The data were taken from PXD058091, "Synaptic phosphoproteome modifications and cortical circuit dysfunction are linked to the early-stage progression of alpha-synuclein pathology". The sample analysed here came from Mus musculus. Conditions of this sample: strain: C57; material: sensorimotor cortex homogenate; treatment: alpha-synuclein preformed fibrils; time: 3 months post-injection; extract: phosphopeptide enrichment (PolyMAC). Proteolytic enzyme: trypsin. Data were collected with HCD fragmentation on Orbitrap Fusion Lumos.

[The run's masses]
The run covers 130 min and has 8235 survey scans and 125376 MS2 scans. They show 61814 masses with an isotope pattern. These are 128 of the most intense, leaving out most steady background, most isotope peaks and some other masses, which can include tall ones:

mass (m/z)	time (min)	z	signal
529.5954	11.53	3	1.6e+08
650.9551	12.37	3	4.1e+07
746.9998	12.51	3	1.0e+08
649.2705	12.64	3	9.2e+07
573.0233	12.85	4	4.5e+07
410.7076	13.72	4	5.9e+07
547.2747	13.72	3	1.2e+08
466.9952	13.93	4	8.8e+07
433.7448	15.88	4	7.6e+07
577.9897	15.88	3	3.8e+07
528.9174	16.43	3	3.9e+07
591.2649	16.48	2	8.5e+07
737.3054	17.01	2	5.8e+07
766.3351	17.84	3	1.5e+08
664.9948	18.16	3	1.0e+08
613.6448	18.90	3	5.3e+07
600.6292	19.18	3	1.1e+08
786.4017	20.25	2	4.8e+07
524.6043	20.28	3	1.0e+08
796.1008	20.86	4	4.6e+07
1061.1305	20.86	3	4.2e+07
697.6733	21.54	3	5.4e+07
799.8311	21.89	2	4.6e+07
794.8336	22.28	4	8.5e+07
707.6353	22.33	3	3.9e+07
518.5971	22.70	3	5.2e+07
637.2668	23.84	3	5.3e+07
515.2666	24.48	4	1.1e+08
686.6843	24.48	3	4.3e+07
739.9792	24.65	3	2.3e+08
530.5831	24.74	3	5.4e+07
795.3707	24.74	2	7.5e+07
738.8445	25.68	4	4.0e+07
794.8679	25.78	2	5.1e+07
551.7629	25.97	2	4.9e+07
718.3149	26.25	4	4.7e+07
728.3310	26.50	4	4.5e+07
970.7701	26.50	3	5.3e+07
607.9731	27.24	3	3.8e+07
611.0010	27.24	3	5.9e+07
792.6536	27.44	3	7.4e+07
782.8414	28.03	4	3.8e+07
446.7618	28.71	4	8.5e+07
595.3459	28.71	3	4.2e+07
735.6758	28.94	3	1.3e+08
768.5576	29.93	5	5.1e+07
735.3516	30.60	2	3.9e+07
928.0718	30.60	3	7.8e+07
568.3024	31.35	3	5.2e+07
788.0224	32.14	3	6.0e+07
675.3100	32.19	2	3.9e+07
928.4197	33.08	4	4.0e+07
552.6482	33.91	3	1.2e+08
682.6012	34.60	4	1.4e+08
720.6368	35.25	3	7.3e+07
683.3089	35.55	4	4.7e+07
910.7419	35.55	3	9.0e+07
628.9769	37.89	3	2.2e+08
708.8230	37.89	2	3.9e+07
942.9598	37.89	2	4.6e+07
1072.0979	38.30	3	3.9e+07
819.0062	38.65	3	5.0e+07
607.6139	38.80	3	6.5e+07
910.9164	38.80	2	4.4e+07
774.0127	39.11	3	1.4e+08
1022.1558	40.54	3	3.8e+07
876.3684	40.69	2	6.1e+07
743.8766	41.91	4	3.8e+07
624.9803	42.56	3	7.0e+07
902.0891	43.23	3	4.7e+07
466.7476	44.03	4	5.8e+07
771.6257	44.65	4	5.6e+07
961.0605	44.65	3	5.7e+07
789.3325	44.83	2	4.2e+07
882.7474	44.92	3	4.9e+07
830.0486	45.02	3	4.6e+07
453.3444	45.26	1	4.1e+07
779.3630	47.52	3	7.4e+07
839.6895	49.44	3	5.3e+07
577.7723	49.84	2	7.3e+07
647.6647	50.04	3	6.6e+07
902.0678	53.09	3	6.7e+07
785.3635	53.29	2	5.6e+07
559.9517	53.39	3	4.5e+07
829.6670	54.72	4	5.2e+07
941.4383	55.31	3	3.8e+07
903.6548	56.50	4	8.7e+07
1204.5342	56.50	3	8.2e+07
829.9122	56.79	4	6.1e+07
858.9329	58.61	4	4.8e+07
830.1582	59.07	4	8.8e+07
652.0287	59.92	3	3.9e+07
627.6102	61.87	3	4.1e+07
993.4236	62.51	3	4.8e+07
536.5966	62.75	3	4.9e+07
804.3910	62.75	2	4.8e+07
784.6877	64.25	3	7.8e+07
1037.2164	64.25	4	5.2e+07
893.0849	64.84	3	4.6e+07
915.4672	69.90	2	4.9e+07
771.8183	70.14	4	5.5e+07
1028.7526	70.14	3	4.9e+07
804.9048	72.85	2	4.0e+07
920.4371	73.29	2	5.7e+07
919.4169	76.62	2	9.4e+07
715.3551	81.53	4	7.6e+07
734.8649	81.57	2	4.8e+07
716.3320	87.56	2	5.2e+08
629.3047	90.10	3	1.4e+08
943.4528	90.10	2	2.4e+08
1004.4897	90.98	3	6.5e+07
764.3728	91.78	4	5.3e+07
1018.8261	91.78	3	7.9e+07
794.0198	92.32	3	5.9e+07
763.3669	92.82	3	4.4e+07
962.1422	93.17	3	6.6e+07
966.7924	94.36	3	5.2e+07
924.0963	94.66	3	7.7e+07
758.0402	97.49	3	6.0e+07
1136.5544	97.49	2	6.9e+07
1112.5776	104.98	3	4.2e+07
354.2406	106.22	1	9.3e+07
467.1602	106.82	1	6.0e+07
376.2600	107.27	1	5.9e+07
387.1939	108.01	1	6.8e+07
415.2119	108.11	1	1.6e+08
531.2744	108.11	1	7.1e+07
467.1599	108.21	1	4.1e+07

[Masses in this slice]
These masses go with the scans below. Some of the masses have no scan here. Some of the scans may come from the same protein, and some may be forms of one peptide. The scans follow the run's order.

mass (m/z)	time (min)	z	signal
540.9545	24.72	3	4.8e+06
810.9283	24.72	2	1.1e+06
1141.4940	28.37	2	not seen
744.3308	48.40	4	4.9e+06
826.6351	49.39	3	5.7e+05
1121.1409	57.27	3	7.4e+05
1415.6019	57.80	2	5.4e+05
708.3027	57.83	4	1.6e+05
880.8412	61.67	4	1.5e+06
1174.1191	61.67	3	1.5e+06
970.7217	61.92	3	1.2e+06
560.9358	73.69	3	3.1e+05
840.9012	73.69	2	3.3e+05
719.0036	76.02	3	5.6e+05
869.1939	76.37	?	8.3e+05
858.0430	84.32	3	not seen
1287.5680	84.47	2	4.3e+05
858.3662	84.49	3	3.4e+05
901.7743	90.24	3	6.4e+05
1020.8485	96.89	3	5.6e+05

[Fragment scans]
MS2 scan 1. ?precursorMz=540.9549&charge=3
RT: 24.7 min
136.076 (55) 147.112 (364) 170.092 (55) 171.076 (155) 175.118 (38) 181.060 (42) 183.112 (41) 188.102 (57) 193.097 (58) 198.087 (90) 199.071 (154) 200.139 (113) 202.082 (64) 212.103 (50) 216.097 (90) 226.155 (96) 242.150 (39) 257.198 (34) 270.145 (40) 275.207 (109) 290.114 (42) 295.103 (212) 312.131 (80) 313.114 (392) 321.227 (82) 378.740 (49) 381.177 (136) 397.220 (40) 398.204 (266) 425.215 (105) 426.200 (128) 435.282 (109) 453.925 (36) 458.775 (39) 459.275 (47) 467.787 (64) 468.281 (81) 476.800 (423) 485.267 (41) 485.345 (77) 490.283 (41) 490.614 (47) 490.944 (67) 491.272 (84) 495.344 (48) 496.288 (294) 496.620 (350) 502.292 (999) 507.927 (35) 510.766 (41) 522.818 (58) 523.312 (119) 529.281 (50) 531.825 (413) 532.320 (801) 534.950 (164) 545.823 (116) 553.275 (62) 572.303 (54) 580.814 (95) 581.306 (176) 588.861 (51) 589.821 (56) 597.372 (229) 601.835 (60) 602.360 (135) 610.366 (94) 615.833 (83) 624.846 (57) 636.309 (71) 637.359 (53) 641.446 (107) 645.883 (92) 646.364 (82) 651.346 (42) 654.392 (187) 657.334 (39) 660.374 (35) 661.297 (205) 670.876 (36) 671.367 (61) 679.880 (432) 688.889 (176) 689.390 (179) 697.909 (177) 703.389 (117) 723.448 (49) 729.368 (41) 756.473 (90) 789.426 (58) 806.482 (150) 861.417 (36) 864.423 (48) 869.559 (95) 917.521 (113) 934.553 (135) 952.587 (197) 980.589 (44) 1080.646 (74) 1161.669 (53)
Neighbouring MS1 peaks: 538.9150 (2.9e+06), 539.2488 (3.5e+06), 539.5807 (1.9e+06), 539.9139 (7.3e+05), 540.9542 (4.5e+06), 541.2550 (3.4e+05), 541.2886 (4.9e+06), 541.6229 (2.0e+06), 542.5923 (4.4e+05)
Leading candidate: QSNIQT(+79.97)LDRPIKK
Chance of being right: 99%
Protein: BTB/POZ domain-containing protein KCTD16 (Kctd16, Q5DTY9)
Interpreted peaks: y1 (147.112); y2 (275.207); y4 (485.345); y5 (641.446); y5 2+ (321.227); y6 (756.473); y6 2+ (378.740); y7 (869.559); y7 2+ (435.282); y9 2+ (589.821); y10 2+ (646.364); y11 2+ (703.389); b2 (216.097); y2-H2O (257.198); y8-H3PO4 (952.587); y8-H3PO4 2+ (476.800); y9-H3PO4 (1080.646); y9-H2O 2+ (580.814); y9-NH3 2+ (581.306); y10-H3PO4 2+ (597.372); y10-H2O 2+ (637.359); y11-H3PO4 2+ (654.392); y12-H3PO4 2+ (697.909); b2-H2O (198.087); b2-NH3 (199.071); b3-H2O (312.131); b3-NH3 (313.114); b4-H2O (425.215); b4-NH3 (426.200); b5-H2O (553.275); b12-H3PO4 2+ (688.889); b12-NH3 2+ (729.368); a2 (188.102); prec-H2O 3+ (534.950); internal-RPIK (495.344); b12-H3PO4 2+ iso1 (689.390)

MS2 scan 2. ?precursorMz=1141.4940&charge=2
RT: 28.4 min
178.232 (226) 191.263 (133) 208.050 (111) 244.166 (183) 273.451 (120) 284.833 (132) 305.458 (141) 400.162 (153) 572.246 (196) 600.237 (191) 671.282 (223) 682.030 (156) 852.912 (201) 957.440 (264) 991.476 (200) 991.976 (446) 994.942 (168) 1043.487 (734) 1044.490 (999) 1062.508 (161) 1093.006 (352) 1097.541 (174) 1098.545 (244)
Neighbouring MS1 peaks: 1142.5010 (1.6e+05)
Leading candidate: SDPYHATTGPLSPSKDC(+57.02)GS(+79.97)PK
Chance of being right: 75%
Other possibilities: SDPYHATTGPLSPS(+79.97)KDC(+57.02)GSPK (confidence 15%)
The site of the modification is ambiguous.
Protein: Gap junction alpha-1 protein (Gja1, P23242)
Interpreted peaks (first sequence): y2 (244.166); b5 (600.237); b6 (671.282); y9-H3PO4 (957.440); y10-H3PO4 (1044.490); y19-H3PO4 2+ (991.476); a5 (572.246); y19-H3PO4 2+ iso1 (991.976)

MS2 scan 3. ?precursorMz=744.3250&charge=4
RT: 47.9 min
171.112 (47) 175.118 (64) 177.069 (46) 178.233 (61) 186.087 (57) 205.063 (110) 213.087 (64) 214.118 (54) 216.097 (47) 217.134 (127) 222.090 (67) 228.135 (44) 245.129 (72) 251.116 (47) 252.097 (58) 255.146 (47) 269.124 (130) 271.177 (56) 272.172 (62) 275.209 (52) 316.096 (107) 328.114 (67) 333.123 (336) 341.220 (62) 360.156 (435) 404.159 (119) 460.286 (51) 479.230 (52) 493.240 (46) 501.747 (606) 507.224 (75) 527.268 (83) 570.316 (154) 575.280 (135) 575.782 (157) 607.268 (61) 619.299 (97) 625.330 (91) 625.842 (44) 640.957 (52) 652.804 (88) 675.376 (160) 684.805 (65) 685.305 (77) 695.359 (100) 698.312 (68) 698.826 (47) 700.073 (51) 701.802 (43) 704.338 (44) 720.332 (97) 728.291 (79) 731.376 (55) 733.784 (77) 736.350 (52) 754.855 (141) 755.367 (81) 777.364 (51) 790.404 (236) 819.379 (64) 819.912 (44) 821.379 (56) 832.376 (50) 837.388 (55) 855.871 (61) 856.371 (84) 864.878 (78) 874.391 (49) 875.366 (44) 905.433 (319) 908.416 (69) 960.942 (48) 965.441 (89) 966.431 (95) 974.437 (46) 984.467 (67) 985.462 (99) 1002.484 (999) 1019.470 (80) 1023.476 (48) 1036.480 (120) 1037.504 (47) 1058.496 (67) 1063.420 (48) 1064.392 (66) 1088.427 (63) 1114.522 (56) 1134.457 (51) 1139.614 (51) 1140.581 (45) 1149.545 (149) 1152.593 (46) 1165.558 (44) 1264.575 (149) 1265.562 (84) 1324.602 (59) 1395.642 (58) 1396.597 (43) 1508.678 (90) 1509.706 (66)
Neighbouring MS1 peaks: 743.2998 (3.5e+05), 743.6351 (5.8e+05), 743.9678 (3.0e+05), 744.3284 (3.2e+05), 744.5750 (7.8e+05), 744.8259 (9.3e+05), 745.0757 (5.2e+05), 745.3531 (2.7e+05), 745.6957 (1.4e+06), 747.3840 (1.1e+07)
Leading candidate: M(+15.99)GQAGSTIS(+79.97)NSHAQPFDFPDDSQNAKK
Chance of being right: 55%
Other possibilities: M(+15.99)GQAGS(+79.97)TISNSHAQPFDFPDDSQNAKK (confidence 15%); M(+15.99)GQAGST(+79.97)ISNSHAQPFDFPDDSQNAKK (confidence 15%); M(+15.99)GQAGSTISNS(+79.97)HAQPFDFPDDSQNAKK (confidence 10%)
The site of the modification is ambiguous.
Protein: Gap junction alpha-1 protein (Gja1, P23242)
Interpreted peaks (first sequence): y2 (275.209); y4 (460.286); y6 (675.376); y7 (790.404); y8 (905.433); y9 (1002.484); y9 2+ (501.747); y10 (1149.545); y10 2+ (575.280); y11 (1264.575); y13 (1508.678); y13 2+ (754.855); y17 2+ (966.431); y18 2+ (1023.476); b2 (205.063); b3 (333.123); b4 (404.159); b14 2+ (733.784); y9-H2O (984.467); y9-NH3 (985.462); y9-NH3 2+ (493.240); y20-H3PO4 2+ (1114.522); b3-CH4SO (269.124); b3-NH3 (316.096); b14-H3PO4 2+ (684.805); a2 (177.069); internal-GQ (186.087); internal-PD (213.087); internal-SQ (216.097); internal-PF-CO (217.134); internal-PF (245.129); internal-PDD (328.114); internal-PFD (360.156); internal-PFDF (507.224); y10 2+ iso1 (575.782); b14-H3PO4 2+ iso1 (685.305)

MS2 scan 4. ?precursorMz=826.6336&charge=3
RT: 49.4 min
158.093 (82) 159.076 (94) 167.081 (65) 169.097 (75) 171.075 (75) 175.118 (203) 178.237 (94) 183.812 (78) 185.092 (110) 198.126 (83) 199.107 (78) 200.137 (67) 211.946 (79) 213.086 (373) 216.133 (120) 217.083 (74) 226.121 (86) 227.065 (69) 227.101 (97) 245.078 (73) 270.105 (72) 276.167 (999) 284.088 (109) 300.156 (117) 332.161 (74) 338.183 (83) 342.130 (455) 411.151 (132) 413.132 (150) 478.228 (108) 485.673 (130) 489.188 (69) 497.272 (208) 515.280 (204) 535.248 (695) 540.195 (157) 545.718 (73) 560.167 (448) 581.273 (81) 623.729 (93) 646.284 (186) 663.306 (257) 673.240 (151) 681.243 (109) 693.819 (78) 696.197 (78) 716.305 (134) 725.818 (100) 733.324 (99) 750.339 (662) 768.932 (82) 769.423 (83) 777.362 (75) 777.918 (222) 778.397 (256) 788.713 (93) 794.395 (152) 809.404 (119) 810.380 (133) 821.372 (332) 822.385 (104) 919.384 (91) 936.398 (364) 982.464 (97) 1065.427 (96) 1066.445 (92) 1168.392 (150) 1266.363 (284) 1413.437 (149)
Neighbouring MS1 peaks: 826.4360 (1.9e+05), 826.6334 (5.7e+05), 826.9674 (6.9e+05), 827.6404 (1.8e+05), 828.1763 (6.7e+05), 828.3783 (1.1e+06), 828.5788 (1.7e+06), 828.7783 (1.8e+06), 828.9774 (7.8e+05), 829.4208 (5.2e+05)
Leading candidate: (-17.03)-QSPDEFC(+57.02)HS(+79.97)DFEDASQGSDTR
Chance of being right: 98%
Protein: BTB/POZ domain-containing protein KCTD16 (Kctd16, Q5DTY9)
Interpreted peaks: y1 (175.118); y2 (276.167); y4 (478.228); y5 (535.248); y6 (663.306); y6 2+ (332.161); y7 (750.339); y8 (821.372); y9 (936.398); y10 (1065.427); b4 (411.151); b5 (540.195); b10 (1266.363); b11 (1413.437); y1-NH3 (158.093); y6-NH3 (646.284); y7-NH3 (733.324); y9-NH3 (919.384); b10-H3PO4 (1168.392); a2 (171.075); internal-AS (159.076); internal-SP-H2O (167.081); internal-SP (185.092); internal-PD (213.086); internal-DT (217.083); internal-DE-H2O (227.065); internal-DE (245.078); internal-PDE (342.130)

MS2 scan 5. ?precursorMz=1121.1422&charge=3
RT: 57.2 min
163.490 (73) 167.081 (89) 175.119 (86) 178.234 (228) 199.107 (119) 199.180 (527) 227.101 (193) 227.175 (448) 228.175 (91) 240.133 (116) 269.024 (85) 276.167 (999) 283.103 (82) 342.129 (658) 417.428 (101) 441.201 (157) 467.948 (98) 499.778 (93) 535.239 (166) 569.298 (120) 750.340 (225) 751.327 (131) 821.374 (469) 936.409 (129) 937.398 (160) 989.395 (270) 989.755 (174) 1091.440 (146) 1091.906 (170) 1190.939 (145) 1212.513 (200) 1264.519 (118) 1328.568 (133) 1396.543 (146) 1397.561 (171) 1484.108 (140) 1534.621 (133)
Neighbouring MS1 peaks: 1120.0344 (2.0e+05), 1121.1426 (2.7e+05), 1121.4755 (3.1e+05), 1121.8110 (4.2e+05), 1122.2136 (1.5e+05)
Leading candidate: LLAPEDVKQSPDEFC(+57.02)HS(+79.97)DFEDASQGSDTR isolated at M+1
Chance of being right: 75%
Other possibilities: LLAPEDVKQS(+79.97)PDEFC(+57.02)HSDFEDASQGSDTR isolated at M+1 (confidence 15%)
The site of the modification is ambiguous.
Protein: BTB/POZ domain-containing protein KCTD16 (Kctd16, Q5DTY9)
Interpreted peaks (first sequence): y1 (175.119); y2 (276.167); y5 (535.239); y7 (750.340); y8 (821.374); y9 (936.409); y11 (1212.513); b2 (227.175); b27-NH3 2+ (1534.621); a2 (199.180); internal-PE-CO (199.107); internal-PE (227.101); internal-PED (342.129); internal-PEDV (441.201)

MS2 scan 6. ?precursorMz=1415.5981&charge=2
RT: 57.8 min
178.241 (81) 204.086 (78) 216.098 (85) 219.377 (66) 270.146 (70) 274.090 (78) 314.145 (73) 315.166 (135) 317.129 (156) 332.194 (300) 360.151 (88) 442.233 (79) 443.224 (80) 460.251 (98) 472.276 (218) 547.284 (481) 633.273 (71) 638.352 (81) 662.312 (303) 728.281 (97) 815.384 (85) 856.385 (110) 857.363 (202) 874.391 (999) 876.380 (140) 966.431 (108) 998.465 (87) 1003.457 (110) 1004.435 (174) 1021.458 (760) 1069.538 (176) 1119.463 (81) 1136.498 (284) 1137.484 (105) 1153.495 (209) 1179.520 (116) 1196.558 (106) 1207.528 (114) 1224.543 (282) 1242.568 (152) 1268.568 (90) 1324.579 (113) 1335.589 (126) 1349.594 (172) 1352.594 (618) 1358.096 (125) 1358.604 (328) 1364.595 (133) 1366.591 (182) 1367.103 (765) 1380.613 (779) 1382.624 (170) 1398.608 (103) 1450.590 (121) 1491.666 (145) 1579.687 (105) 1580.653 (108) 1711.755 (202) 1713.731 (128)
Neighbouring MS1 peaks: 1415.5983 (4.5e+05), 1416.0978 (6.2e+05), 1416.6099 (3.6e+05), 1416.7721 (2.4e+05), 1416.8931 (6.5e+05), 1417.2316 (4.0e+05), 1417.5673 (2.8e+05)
Leading candidate: MGQAGSTISNS(+79.97)HAQPFDFPDDSQNAK
Chance of being right: 45%
Other possibilities: MGQAGSTIS(+79.97)NSHAQPFDFPDDSQNAK (confidence 40%)
The site of the modification is ambiguous.
Protein: Gap junction alpha-1 protein (Gja1, P23242)
Interpreted peaks (first sequence): y3 (332.194); y4 (460.251); y5 (547.284); y6 (662.312); y8 (874.391); y9 (1021.458); y10 (1136.498); y12 (1380.613); y14 (1579.687); b3 (317.129); b7 (633.273); b14 (1450.590); y3-NH3 (315.166); y4-NH3 (443.224); y8-H2O (856.385); y8-NH3 (857.363); y9-H2O (1003.457); y9-NH3 (1004.435); y10-NH3 (1119.463); y13-NH3 (1491.666); b9-H2O (815.384); b12-H3PO4 (1153.495); b13-H3PO4 (1224.543); b14-H3PO4 (1352.594); b17-H3PO4 (1711.755); prec-H3PO4 2+ (1366.591); internal-SQ (216.098); internal-QNA (314.145)

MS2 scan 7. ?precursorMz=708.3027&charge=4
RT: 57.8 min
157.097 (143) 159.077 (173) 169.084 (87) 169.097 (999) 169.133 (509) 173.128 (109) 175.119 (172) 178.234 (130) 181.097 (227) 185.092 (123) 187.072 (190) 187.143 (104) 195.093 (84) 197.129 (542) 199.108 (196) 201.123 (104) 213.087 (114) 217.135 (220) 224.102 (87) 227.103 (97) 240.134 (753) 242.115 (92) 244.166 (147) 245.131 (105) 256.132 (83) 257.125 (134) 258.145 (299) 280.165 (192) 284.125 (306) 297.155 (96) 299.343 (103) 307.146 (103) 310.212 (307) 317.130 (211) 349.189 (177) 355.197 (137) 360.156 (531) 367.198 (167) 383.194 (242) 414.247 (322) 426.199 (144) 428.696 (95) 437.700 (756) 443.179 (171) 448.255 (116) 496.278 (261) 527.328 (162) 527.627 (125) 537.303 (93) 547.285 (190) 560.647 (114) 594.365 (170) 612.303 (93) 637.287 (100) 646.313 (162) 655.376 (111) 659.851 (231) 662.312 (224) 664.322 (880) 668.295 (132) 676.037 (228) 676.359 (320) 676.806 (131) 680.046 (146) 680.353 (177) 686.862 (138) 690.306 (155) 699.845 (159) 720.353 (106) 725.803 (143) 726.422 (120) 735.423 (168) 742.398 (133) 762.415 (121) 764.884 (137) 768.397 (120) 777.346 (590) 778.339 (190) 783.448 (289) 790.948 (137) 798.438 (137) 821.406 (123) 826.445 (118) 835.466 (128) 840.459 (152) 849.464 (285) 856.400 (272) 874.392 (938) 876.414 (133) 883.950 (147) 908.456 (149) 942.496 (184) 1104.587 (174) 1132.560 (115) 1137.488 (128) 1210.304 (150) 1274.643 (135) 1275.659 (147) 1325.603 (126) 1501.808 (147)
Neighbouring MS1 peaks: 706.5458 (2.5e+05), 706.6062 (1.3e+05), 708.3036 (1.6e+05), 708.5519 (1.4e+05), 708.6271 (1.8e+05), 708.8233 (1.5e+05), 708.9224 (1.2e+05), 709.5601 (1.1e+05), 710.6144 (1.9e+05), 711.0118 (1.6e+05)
Leading candidate: MGQAGSTIS(+79.97)NSHAQPFDFPDDSQNAK
Chance of being right: 15%
Other possibilities: MGQAGS(+79.97)TISNSHAQPFDFPDDSQNAK (confidence 15%); MGQAGST(+79.97)ISNSHAQPFDFPDDSQNAK (confidence 15%); MGQAGSTISNS(+79.97)HAQPFDFPDDSQNAK (confidence 10%)
The site of the modification is ambiguous.
Protein: Gap junction alpha-1 protein (Gja1, P23242), if the peptide is right
Interpreted peaks (first sequence): y5 (547.285); y6 (662.312); y7 (777.346); y8 (874.392); y8 2+ (437.700); b3 (317.130); b14 2+ (725.803); y2-NH3 (201.123); y8-H2O 2+ (428.696); b14-H3PO4 2+ (676.806)

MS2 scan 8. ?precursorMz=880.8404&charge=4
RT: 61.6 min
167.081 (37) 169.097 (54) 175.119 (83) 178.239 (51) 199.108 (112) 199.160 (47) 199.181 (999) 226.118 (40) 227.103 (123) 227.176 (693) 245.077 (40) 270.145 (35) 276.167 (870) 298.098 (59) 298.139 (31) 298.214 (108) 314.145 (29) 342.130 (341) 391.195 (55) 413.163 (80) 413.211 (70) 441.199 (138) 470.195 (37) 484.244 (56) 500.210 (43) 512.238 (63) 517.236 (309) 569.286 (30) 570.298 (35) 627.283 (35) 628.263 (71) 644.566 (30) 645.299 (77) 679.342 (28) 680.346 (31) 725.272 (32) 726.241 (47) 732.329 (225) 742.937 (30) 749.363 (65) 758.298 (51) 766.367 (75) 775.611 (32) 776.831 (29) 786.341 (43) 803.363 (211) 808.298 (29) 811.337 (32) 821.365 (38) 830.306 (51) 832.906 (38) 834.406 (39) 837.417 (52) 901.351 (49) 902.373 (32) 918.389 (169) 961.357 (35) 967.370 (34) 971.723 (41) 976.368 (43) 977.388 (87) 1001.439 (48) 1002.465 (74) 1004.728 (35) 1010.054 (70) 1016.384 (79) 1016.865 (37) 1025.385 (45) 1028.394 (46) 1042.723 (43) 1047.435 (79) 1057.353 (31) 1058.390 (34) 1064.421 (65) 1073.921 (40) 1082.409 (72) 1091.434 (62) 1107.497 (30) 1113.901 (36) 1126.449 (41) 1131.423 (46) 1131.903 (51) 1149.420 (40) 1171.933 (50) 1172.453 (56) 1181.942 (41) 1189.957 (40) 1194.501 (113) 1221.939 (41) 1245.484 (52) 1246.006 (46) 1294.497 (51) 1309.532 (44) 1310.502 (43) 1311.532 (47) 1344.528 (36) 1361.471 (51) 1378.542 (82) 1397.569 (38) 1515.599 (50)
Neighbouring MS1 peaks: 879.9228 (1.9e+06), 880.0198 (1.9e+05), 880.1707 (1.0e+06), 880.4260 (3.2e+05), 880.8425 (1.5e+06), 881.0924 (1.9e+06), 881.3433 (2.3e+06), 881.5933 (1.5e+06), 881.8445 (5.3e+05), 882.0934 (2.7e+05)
Leading candidate: LLAPEDVKQS(+79.97)PDEFC(+57.02)HS(+79.97)DFEDASQGS(+79.97)DTR
Chance of being right: 99%
Protein: BTB/POZ domain-containing protein KCTD16 (Kctd16, Q5DTY9)
Interpreted peaks: y1 (175.119); y2 (276.167); y3 (391.195); y7 (830.306); y8 (901.351); y9 (1016.384); y23 3+ (961.357); b2 (227.176); b3 (298.214); b21 2+ (1310.502); b27 3+ (1082.409); y5-H3PO4 (517.236); y6-H3PO4 (645.299); y6-H2O (725.272); y6-NH3 (726.241); y7-H3PO4 (732.329); y8-H3PO4 (803.363); y9-H3PO4 (918.389); y10-H3PO4 (1047.435); y11-H3PO4 (1194.501); y12-H3PO4 (1309.532); y17-H3PO4 2+ (1025.385); y19-H3PO4 2+ (1131.423); a2 (199.181); internal-AP (169.097); internal-PE-CO (199.108); internal-PE (227.103); internal-ED (245.077); internal-C(+57.02)H (298.098); internal-APE (298.139); internal-PED (342.130); internal-PEDV (441.199)

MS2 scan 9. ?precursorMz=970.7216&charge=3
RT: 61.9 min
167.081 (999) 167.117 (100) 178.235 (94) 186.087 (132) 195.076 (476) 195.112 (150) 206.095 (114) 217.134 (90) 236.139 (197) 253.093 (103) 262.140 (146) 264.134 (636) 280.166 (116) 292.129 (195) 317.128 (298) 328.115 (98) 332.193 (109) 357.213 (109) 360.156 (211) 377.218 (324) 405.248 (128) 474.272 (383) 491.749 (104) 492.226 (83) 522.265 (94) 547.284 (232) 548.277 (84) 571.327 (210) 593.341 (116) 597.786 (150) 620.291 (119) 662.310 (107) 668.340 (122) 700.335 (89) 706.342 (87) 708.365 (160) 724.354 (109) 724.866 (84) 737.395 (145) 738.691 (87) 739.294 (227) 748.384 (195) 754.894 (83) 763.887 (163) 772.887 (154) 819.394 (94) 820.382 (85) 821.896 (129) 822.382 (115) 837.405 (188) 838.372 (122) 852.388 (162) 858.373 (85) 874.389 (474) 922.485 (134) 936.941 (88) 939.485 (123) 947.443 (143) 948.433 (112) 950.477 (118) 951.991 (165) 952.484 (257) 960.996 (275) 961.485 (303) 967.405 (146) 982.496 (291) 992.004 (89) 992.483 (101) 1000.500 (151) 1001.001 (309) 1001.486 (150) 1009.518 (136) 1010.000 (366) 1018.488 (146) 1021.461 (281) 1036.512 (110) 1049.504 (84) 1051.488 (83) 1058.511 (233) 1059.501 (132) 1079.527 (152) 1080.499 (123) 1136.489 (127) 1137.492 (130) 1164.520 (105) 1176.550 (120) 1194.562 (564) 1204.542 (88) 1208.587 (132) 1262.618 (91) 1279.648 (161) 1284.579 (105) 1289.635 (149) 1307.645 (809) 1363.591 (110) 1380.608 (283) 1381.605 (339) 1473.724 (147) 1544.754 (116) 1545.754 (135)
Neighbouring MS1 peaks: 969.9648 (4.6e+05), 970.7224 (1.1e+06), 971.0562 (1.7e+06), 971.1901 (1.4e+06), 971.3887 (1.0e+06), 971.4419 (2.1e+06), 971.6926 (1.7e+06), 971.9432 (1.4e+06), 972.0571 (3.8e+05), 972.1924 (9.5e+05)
Leading candidate: MGQAGS(+79.97)TIS(+79.97)NSHAQPFDFPDDSQNAK
Chance of being right: 20%
Other possibilities: MGQAGS(+79.97)T(+79.97)ISNSHAQPFDFPDDSQNAK (confidence 20%); MGQAGS(+79.97)TISNS(+79.97)HAQPFDFPDDSQNAK (confidence 15%); MGQAGST(+79.97)IS(+79.97)NSHAQPFDFPDDSQNAK (confidence 15%)
The site of the modification is ambiguous.
Protein: Gap junction alpha-1 protein (Gja1, P23242), if the peptide is right
Interpreted peaks (first sequence): y3 (332.193); y5 (547.284); y6 (662.310); y8 (874.389); y9 (1021.461); y10 (1136.489); y12 (1380.608); b3 (317.128); y12-NH3 (1363.591); y10 iso1 (1137.492); y12 iso1 (1381.605)

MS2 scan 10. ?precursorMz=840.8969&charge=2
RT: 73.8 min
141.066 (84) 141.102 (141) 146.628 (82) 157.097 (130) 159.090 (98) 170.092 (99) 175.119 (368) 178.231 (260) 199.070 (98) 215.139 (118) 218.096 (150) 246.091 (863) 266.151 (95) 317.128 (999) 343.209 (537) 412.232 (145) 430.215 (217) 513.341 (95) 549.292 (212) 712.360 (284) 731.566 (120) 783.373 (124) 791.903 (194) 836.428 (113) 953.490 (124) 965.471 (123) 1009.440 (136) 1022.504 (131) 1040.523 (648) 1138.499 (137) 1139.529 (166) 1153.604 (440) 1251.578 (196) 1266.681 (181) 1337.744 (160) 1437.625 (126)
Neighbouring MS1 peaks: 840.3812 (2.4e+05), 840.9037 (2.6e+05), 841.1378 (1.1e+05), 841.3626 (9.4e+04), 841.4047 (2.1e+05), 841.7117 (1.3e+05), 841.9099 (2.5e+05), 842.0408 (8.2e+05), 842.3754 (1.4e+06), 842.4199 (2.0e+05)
Leading candidate: NMALLSQLYHS(+79.97)PAR
Chance of being right: 90%
Protein: ELAV-like protein 1 (Elavl1, P70372)
Interpreted peaks: y1 (175.119); y3 (343.209); y9 (1138.499); y10 (1251.578); b2 (246.091); b3 (317.128); b4 (430.215); y4-H3PO4 (412.232); y5-H3PO4 (549.292); y6-H3PO4 (712.360); y8-H3PO4 (953.490); y9-H3PO4 (1040.523); y12-H3PO4 (1337.744); a2 (218.096)

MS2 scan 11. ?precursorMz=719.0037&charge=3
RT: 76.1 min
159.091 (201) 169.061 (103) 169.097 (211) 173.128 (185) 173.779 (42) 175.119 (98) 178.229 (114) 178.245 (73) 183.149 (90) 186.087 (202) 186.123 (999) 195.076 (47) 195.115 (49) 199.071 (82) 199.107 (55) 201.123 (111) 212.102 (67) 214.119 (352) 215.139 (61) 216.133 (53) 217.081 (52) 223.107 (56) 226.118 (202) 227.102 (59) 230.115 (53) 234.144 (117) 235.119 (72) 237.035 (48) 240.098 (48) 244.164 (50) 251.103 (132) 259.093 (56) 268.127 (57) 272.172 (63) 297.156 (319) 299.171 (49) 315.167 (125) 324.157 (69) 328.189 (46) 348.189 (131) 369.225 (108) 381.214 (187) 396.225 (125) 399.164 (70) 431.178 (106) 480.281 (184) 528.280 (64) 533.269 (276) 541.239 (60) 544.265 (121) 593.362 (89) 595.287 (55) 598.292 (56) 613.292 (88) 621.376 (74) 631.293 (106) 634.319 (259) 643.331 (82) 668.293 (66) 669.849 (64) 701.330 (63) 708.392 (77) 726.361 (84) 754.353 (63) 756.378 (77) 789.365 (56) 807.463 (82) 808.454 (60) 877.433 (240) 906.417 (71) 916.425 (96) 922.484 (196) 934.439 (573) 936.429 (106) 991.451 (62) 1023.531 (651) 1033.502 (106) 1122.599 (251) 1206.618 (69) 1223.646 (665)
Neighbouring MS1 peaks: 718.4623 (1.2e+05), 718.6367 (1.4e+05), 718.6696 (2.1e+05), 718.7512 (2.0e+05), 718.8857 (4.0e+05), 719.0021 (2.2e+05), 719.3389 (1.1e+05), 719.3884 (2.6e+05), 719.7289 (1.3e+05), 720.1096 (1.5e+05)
Leading candidate: GQIEEAGWSYVGGWTGQGGSK isolated at M+1
Chance of being right: 90%
Protein: ATP-dependent 6-phosphofructokinase, muscle type (Pfkm, P47857)
Interpreted peaks: y2 (234.144); y4 (348.189); y6 (533.269); y7 (634.319); y10 (934.439); y11 (1033.502); b2 (186.087); b3 (299.171); y2-H2O (216.133); y5-NH3 2+ (230.115); y10-H2O (916.425); b2-NH3 (169.061); b7-NH3 (668.293); imm. W (159.091)
Probable second peptide in the scan: NVTVTDVDIVFSK/2 at m/z 718.89, with b2 (214.119); b3 (315.167); y3 (381.214); y4 (480.281); y6 (708.392); y7 (807.463); y8 (922.484); y9 (1023.531); y10 (1122.599); y11 (1223.646)

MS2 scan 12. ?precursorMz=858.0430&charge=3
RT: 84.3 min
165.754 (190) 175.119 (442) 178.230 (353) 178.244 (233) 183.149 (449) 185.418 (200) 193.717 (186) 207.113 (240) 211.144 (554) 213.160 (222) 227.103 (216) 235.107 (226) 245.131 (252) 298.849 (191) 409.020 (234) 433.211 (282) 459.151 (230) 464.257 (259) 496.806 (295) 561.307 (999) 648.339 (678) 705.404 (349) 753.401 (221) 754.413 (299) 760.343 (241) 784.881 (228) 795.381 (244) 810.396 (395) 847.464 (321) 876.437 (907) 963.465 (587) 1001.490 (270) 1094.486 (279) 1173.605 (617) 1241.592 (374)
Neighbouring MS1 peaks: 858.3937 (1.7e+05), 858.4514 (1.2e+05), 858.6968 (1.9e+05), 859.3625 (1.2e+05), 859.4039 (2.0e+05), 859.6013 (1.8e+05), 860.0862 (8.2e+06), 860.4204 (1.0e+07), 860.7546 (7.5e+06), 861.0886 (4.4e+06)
Leading candidate: YAYFNGC(+57.02)SS(+79.97)PTAPLSPMSPPGYK
Chance of being right: 55%
Other possibilities: YAYFNGC(+57.02)S(+79.97)SPTAPLSPMSPPGYK (confidence 15%); YAY(+79.97)FNGC(+57.02)SSPTAPLSPMSPPGYK (confidence 10%); YAYFNGC(+57.02)SSPT(+79.97)APLSPMSPPGYK (confidence 10%)
The site of the modification is ambiguous.
Protein: Gap junction alpha-1 protein (Gja1, P23242)
Interpreted peaks (first sequence): y4 (464.257); y5 (561.307); y6 (648.339); y8 (876.437); y9 (963.465); y11 (1173.605); b2 (235.107); a2 (207.113)

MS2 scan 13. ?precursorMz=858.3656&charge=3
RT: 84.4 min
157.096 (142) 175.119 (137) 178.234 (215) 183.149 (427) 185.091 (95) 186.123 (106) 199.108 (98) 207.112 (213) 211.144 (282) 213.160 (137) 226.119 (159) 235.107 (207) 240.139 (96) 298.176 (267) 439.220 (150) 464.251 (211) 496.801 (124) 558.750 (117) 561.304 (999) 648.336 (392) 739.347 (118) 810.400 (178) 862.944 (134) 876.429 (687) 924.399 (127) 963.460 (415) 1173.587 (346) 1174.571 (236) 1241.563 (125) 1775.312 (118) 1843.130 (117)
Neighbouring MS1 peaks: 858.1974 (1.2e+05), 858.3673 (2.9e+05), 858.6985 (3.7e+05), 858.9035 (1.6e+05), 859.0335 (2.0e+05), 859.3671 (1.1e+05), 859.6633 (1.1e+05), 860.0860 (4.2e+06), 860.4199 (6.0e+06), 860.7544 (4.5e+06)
Leading candidate: YAY(+79.97)FN(+0.98)GC(+57.02)SSPTAPLSPMSPPGYK
Chance of being right: 45%
Other possibilities: YAYFNGC(+57.02)SS(+79.97)PTAPLSPMSPPGYK isolated at M+1 (confidence 25%); YAYFNGC(+57.02)S(+79.97)SPTAPLSPMSPPGYK isolated at M+1 (confidence 5%); YAYFNGC(+57.02)SSPT(+79.97)APLSPMSPPGYK isolated at M+1 (confidence 5%)
Protein: Gap junction alpha-1 protein (Gja1, P23242)
Interpreted peaks (first sequence): y4 (464.251); y5 (561.304); y6 (648.336); y8 (876.429); y9 (963.460); y11 (1173.587); b2 (235.107); a2 (207.112); internal-SP-CO (157.096); internal-PL-CO (183.149); internal-SP (185.091); internal-PT (199.108); internal-PL (211.144); internal-PLS (298.176)

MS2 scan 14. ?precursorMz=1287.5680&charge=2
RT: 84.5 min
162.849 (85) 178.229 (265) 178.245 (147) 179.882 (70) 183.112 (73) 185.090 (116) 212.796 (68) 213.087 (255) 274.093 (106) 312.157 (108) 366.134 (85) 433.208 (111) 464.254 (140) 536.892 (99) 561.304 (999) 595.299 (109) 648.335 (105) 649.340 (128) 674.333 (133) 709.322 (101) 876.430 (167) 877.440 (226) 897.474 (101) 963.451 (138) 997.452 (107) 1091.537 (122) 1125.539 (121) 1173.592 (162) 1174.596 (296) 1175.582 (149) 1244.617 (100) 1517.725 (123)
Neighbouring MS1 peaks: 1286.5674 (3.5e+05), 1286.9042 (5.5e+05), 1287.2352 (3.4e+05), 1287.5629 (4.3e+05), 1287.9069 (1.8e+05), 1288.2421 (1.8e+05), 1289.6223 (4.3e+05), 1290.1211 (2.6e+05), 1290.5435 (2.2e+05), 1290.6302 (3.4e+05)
Leading candidate: YAYFNGC(+57.02)SS(+79.97)PTAPLSPMSPPGYK isolated at M+2
Chance of being right: 65%
Other possibilities: YAYFNGC(+57.02)S(+79.97)SPTAPLSPMSPPGYK isolated at M+2 (confidence 15%); YAYFNGC(+57.02)SSPT(+79.97)APLSPMSPPGYK isolated at M+2 (confidence 5%)
The site of the modification is ambiguous.
Protein: Gap junction alpha-1 protein (Gja1, P23242)
Interpreted peaks (first sequence): y4 (464.254); y5 (561.304); y6 (648.335); y8 (876.430); y9 (963.451); y11 (1173.592); y12 (1244.617); y6 iso1 (649.340); y8 iso1 (877.440); y11 iso1 (1174.596)

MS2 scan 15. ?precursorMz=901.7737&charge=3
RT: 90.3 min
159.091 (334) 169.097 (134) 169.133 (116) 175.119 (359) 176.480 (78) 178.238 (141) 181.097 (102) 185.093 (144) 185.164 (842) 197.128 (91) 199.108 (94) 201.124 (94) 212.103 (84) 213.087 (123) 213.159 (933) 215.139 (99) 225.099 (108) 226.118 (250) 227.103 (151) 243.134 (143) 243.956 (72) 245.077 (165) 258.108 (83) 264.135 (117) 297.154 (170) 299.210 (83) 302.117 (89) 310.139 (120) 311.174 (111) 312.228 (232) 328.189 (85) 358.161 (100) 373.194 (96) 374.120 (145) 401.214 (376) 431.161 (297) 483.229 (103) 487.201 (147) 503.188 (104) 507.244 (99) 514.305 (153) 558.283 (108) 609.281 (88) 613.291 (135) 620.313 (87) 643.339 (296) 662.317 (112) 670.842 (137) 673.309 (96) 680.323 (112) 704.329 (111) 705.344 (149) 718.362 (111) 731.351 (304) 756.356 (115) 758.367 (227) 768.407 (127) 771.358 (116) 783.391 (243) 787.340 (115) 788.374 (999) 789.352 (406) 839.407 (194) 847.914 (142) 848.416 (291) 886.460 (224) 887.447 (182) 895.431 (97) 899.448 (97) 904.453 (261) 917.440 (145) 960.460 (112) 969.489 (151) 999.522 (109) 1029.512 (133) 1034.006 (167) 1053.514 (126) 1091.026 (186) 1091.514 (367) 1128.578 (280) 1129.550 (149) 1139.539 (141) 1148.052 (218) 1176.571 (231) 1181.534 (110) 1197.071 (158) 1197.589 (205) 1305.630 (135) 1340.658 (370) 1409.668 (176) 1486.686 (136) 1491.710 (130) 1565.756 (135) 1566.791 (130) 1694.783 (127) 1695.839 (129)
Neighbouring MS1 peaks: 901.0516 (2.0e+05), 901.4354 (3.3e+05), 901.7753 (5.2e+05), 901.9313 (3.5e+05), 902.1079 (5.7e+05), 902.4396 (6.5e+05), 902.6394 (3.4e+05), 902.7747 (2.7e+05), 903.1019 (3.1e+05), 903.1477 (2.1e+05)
Leading candidate: LVVLDEELEGVS(+79.97)PDELKDELPER
Chance of being right: 99%
Protein: Glia maturation factor beta (Gmfb, Q9CQI3)
Interpreted peaks: y1 (175.119); y3 (401.214); y5 (643.339); y6 (758.367); y7 (886.460); y9 (1128.578); y11 (1340.658); y11 2+ (670.842); b2 (213.159); b3 (312.228); y11-NH3 2+ (662.317); y12-H3PO4 2+ (705.344); y14-H3PO4 2+ (783.391); y15-H3PO4 2+ (847.914); y16-H3PO4 2+ (904.453); a2 (185.164); internal-VLD (328.189); internal-LDE (358.161); internal-DEE (374.120); internal-LDEE (487.201)
Probable second peptide in the scan: ITGTNAEVMPAQWEFQIGPC(+57.02)EGIR/3 at m/z 902.10, with b2 (215.139); b6 (558.283); y6 (731.351); y7 (788.374); b9 (917.440); y9 (1029.512); y11 (1305.630); y12 (1491.710)

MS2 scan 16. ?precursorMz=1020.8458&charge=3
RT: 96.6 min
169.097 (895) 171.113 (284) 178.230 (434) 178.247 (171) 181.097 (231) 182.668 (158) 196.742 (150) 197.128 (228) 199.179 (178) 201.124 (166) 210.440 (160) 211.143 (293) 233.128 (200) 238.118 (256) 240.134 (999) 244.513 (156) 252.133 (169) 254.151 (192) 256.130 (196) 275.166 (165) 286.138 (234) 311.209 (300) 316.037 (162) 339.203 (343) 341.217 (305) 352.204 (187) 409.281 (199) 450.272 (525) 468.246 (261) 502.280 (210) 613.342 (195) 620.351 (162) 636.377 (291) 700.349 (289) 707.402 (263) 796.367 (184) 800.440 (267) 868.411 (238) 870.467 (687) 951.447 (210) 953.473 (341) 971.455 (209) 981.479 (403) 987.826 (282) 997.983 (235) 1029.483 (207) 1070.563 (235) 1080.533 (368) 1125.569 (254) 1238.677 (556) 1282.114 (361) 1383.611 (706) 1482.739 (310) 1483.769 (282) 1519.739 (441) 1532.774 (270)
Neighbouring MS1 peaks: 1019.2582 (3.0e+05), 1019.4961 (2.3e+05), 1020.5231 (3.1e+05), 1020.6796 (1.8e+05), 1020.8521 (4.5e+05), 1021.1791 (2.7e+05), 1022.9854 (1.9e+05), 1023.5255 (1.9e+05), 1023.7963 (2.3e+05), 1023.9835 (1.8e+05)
Leading candidate: no confident match

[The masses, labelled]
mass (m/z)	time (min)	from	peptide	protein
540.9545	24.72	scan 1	QSNIQT(+79.97)LDRPIKK	Kctd16
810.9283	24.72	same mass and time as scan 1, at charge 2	QSNIQT(+79.97)LDRPIKK	Kctd16
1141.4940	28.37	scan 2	SDPYHATTGPLSPSKDC(+57.02)GS(+79.97)PK (site uncertain)	Gja1
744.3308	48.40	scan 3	M(+15.99)GQAGSTIS(+79.97)NSHAQPFDFPDDSQNAKK (site uncertain)	Gja1
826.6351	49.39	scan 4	(-17.03)-QSPDEFC(+57.02)HS(+79.97)DFEDASQGSDTR	Kctd16
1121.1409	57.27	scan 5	LLAPEDVKQSPDEFC(+57.02)HS(+79.97)DFEDASQGSDTR isolated at M+1 (site uncertain)	Kctd16
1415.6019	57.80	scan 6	MGQAGSTISNS(+79.97)HAQPFDFPDDSQNAK (site uncertain)	Gja1
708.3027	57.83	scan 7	MGQAGSTIS(+79.97)NSHAQPFDFPDDSQNAK (only a guess)	Gja1, if the peptide is right
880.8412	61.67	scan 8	LLAPEDVKQS(+79.97)PDEFC(+57.02)HS(+79.97)DFEDASQGS(+79.97)DTR	Kctd16
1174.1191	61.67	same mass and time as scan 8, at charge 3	LLAPEDVKQS(+79.97)PDEFC(+57.02)HS(+79.97)DFEDASQGS(+79.97)DTR	Kctd16
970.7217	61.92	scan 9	MGQAGS(+79.97)TIS(+79.97)NSHAQPFDFPDDSQNAK (only a guess)	Gja1, if the peptide is right
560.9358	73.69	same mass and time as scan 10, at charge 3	NMALLSQLYHS(+79.97)PAR	Elavl1
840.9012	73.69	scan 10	NMALLSQLYHS(+79.97)PAR	Elavl1
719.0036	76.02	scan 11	GQIEEAGWSYVGGWTGQGGSK isolated at M+1	Pfkm
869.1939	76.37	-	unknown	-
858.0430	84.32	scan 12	YAYFNGC(+57.02)SS(+79.97)PTAPLSPMSPPGYK (site uncertain)	Gja1
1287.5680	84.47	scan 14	YAYFNGC(+57.02)SS(+79.97)PTAPLSPMSPPGYK isolated at M+2 (site uncertain)	Gja1
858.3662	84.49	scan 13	YAY(+79.97)FN(+0.98)GC(+57.02)SSPTAPLSPMSPPGYK (modification uncertain)	Gja1
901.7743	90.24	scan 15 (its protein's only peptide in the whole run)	LVVLDEELEGVS(+79.97)PDELKDELPER	Gmfb (rests on one peptide)
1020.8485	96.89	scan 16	unknown	-

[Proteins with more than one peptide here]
- Scans 1, 4, 5 and 8: 3 peptides of BTB/POZ domain-containing protein KCTD16 (Kctd16, Q5DTY9). These scans cover residues 121-149 and 335-347 of its 427 residues.
- Scans 2, 3, 6, 12, 13 and 14: 4 peptides of Gap junction alpha-1 protein (Gja1, P23242). These scans cover residues 244-287 and 320-346 of its 382 residues. Scans 7 and 9 may belong here too.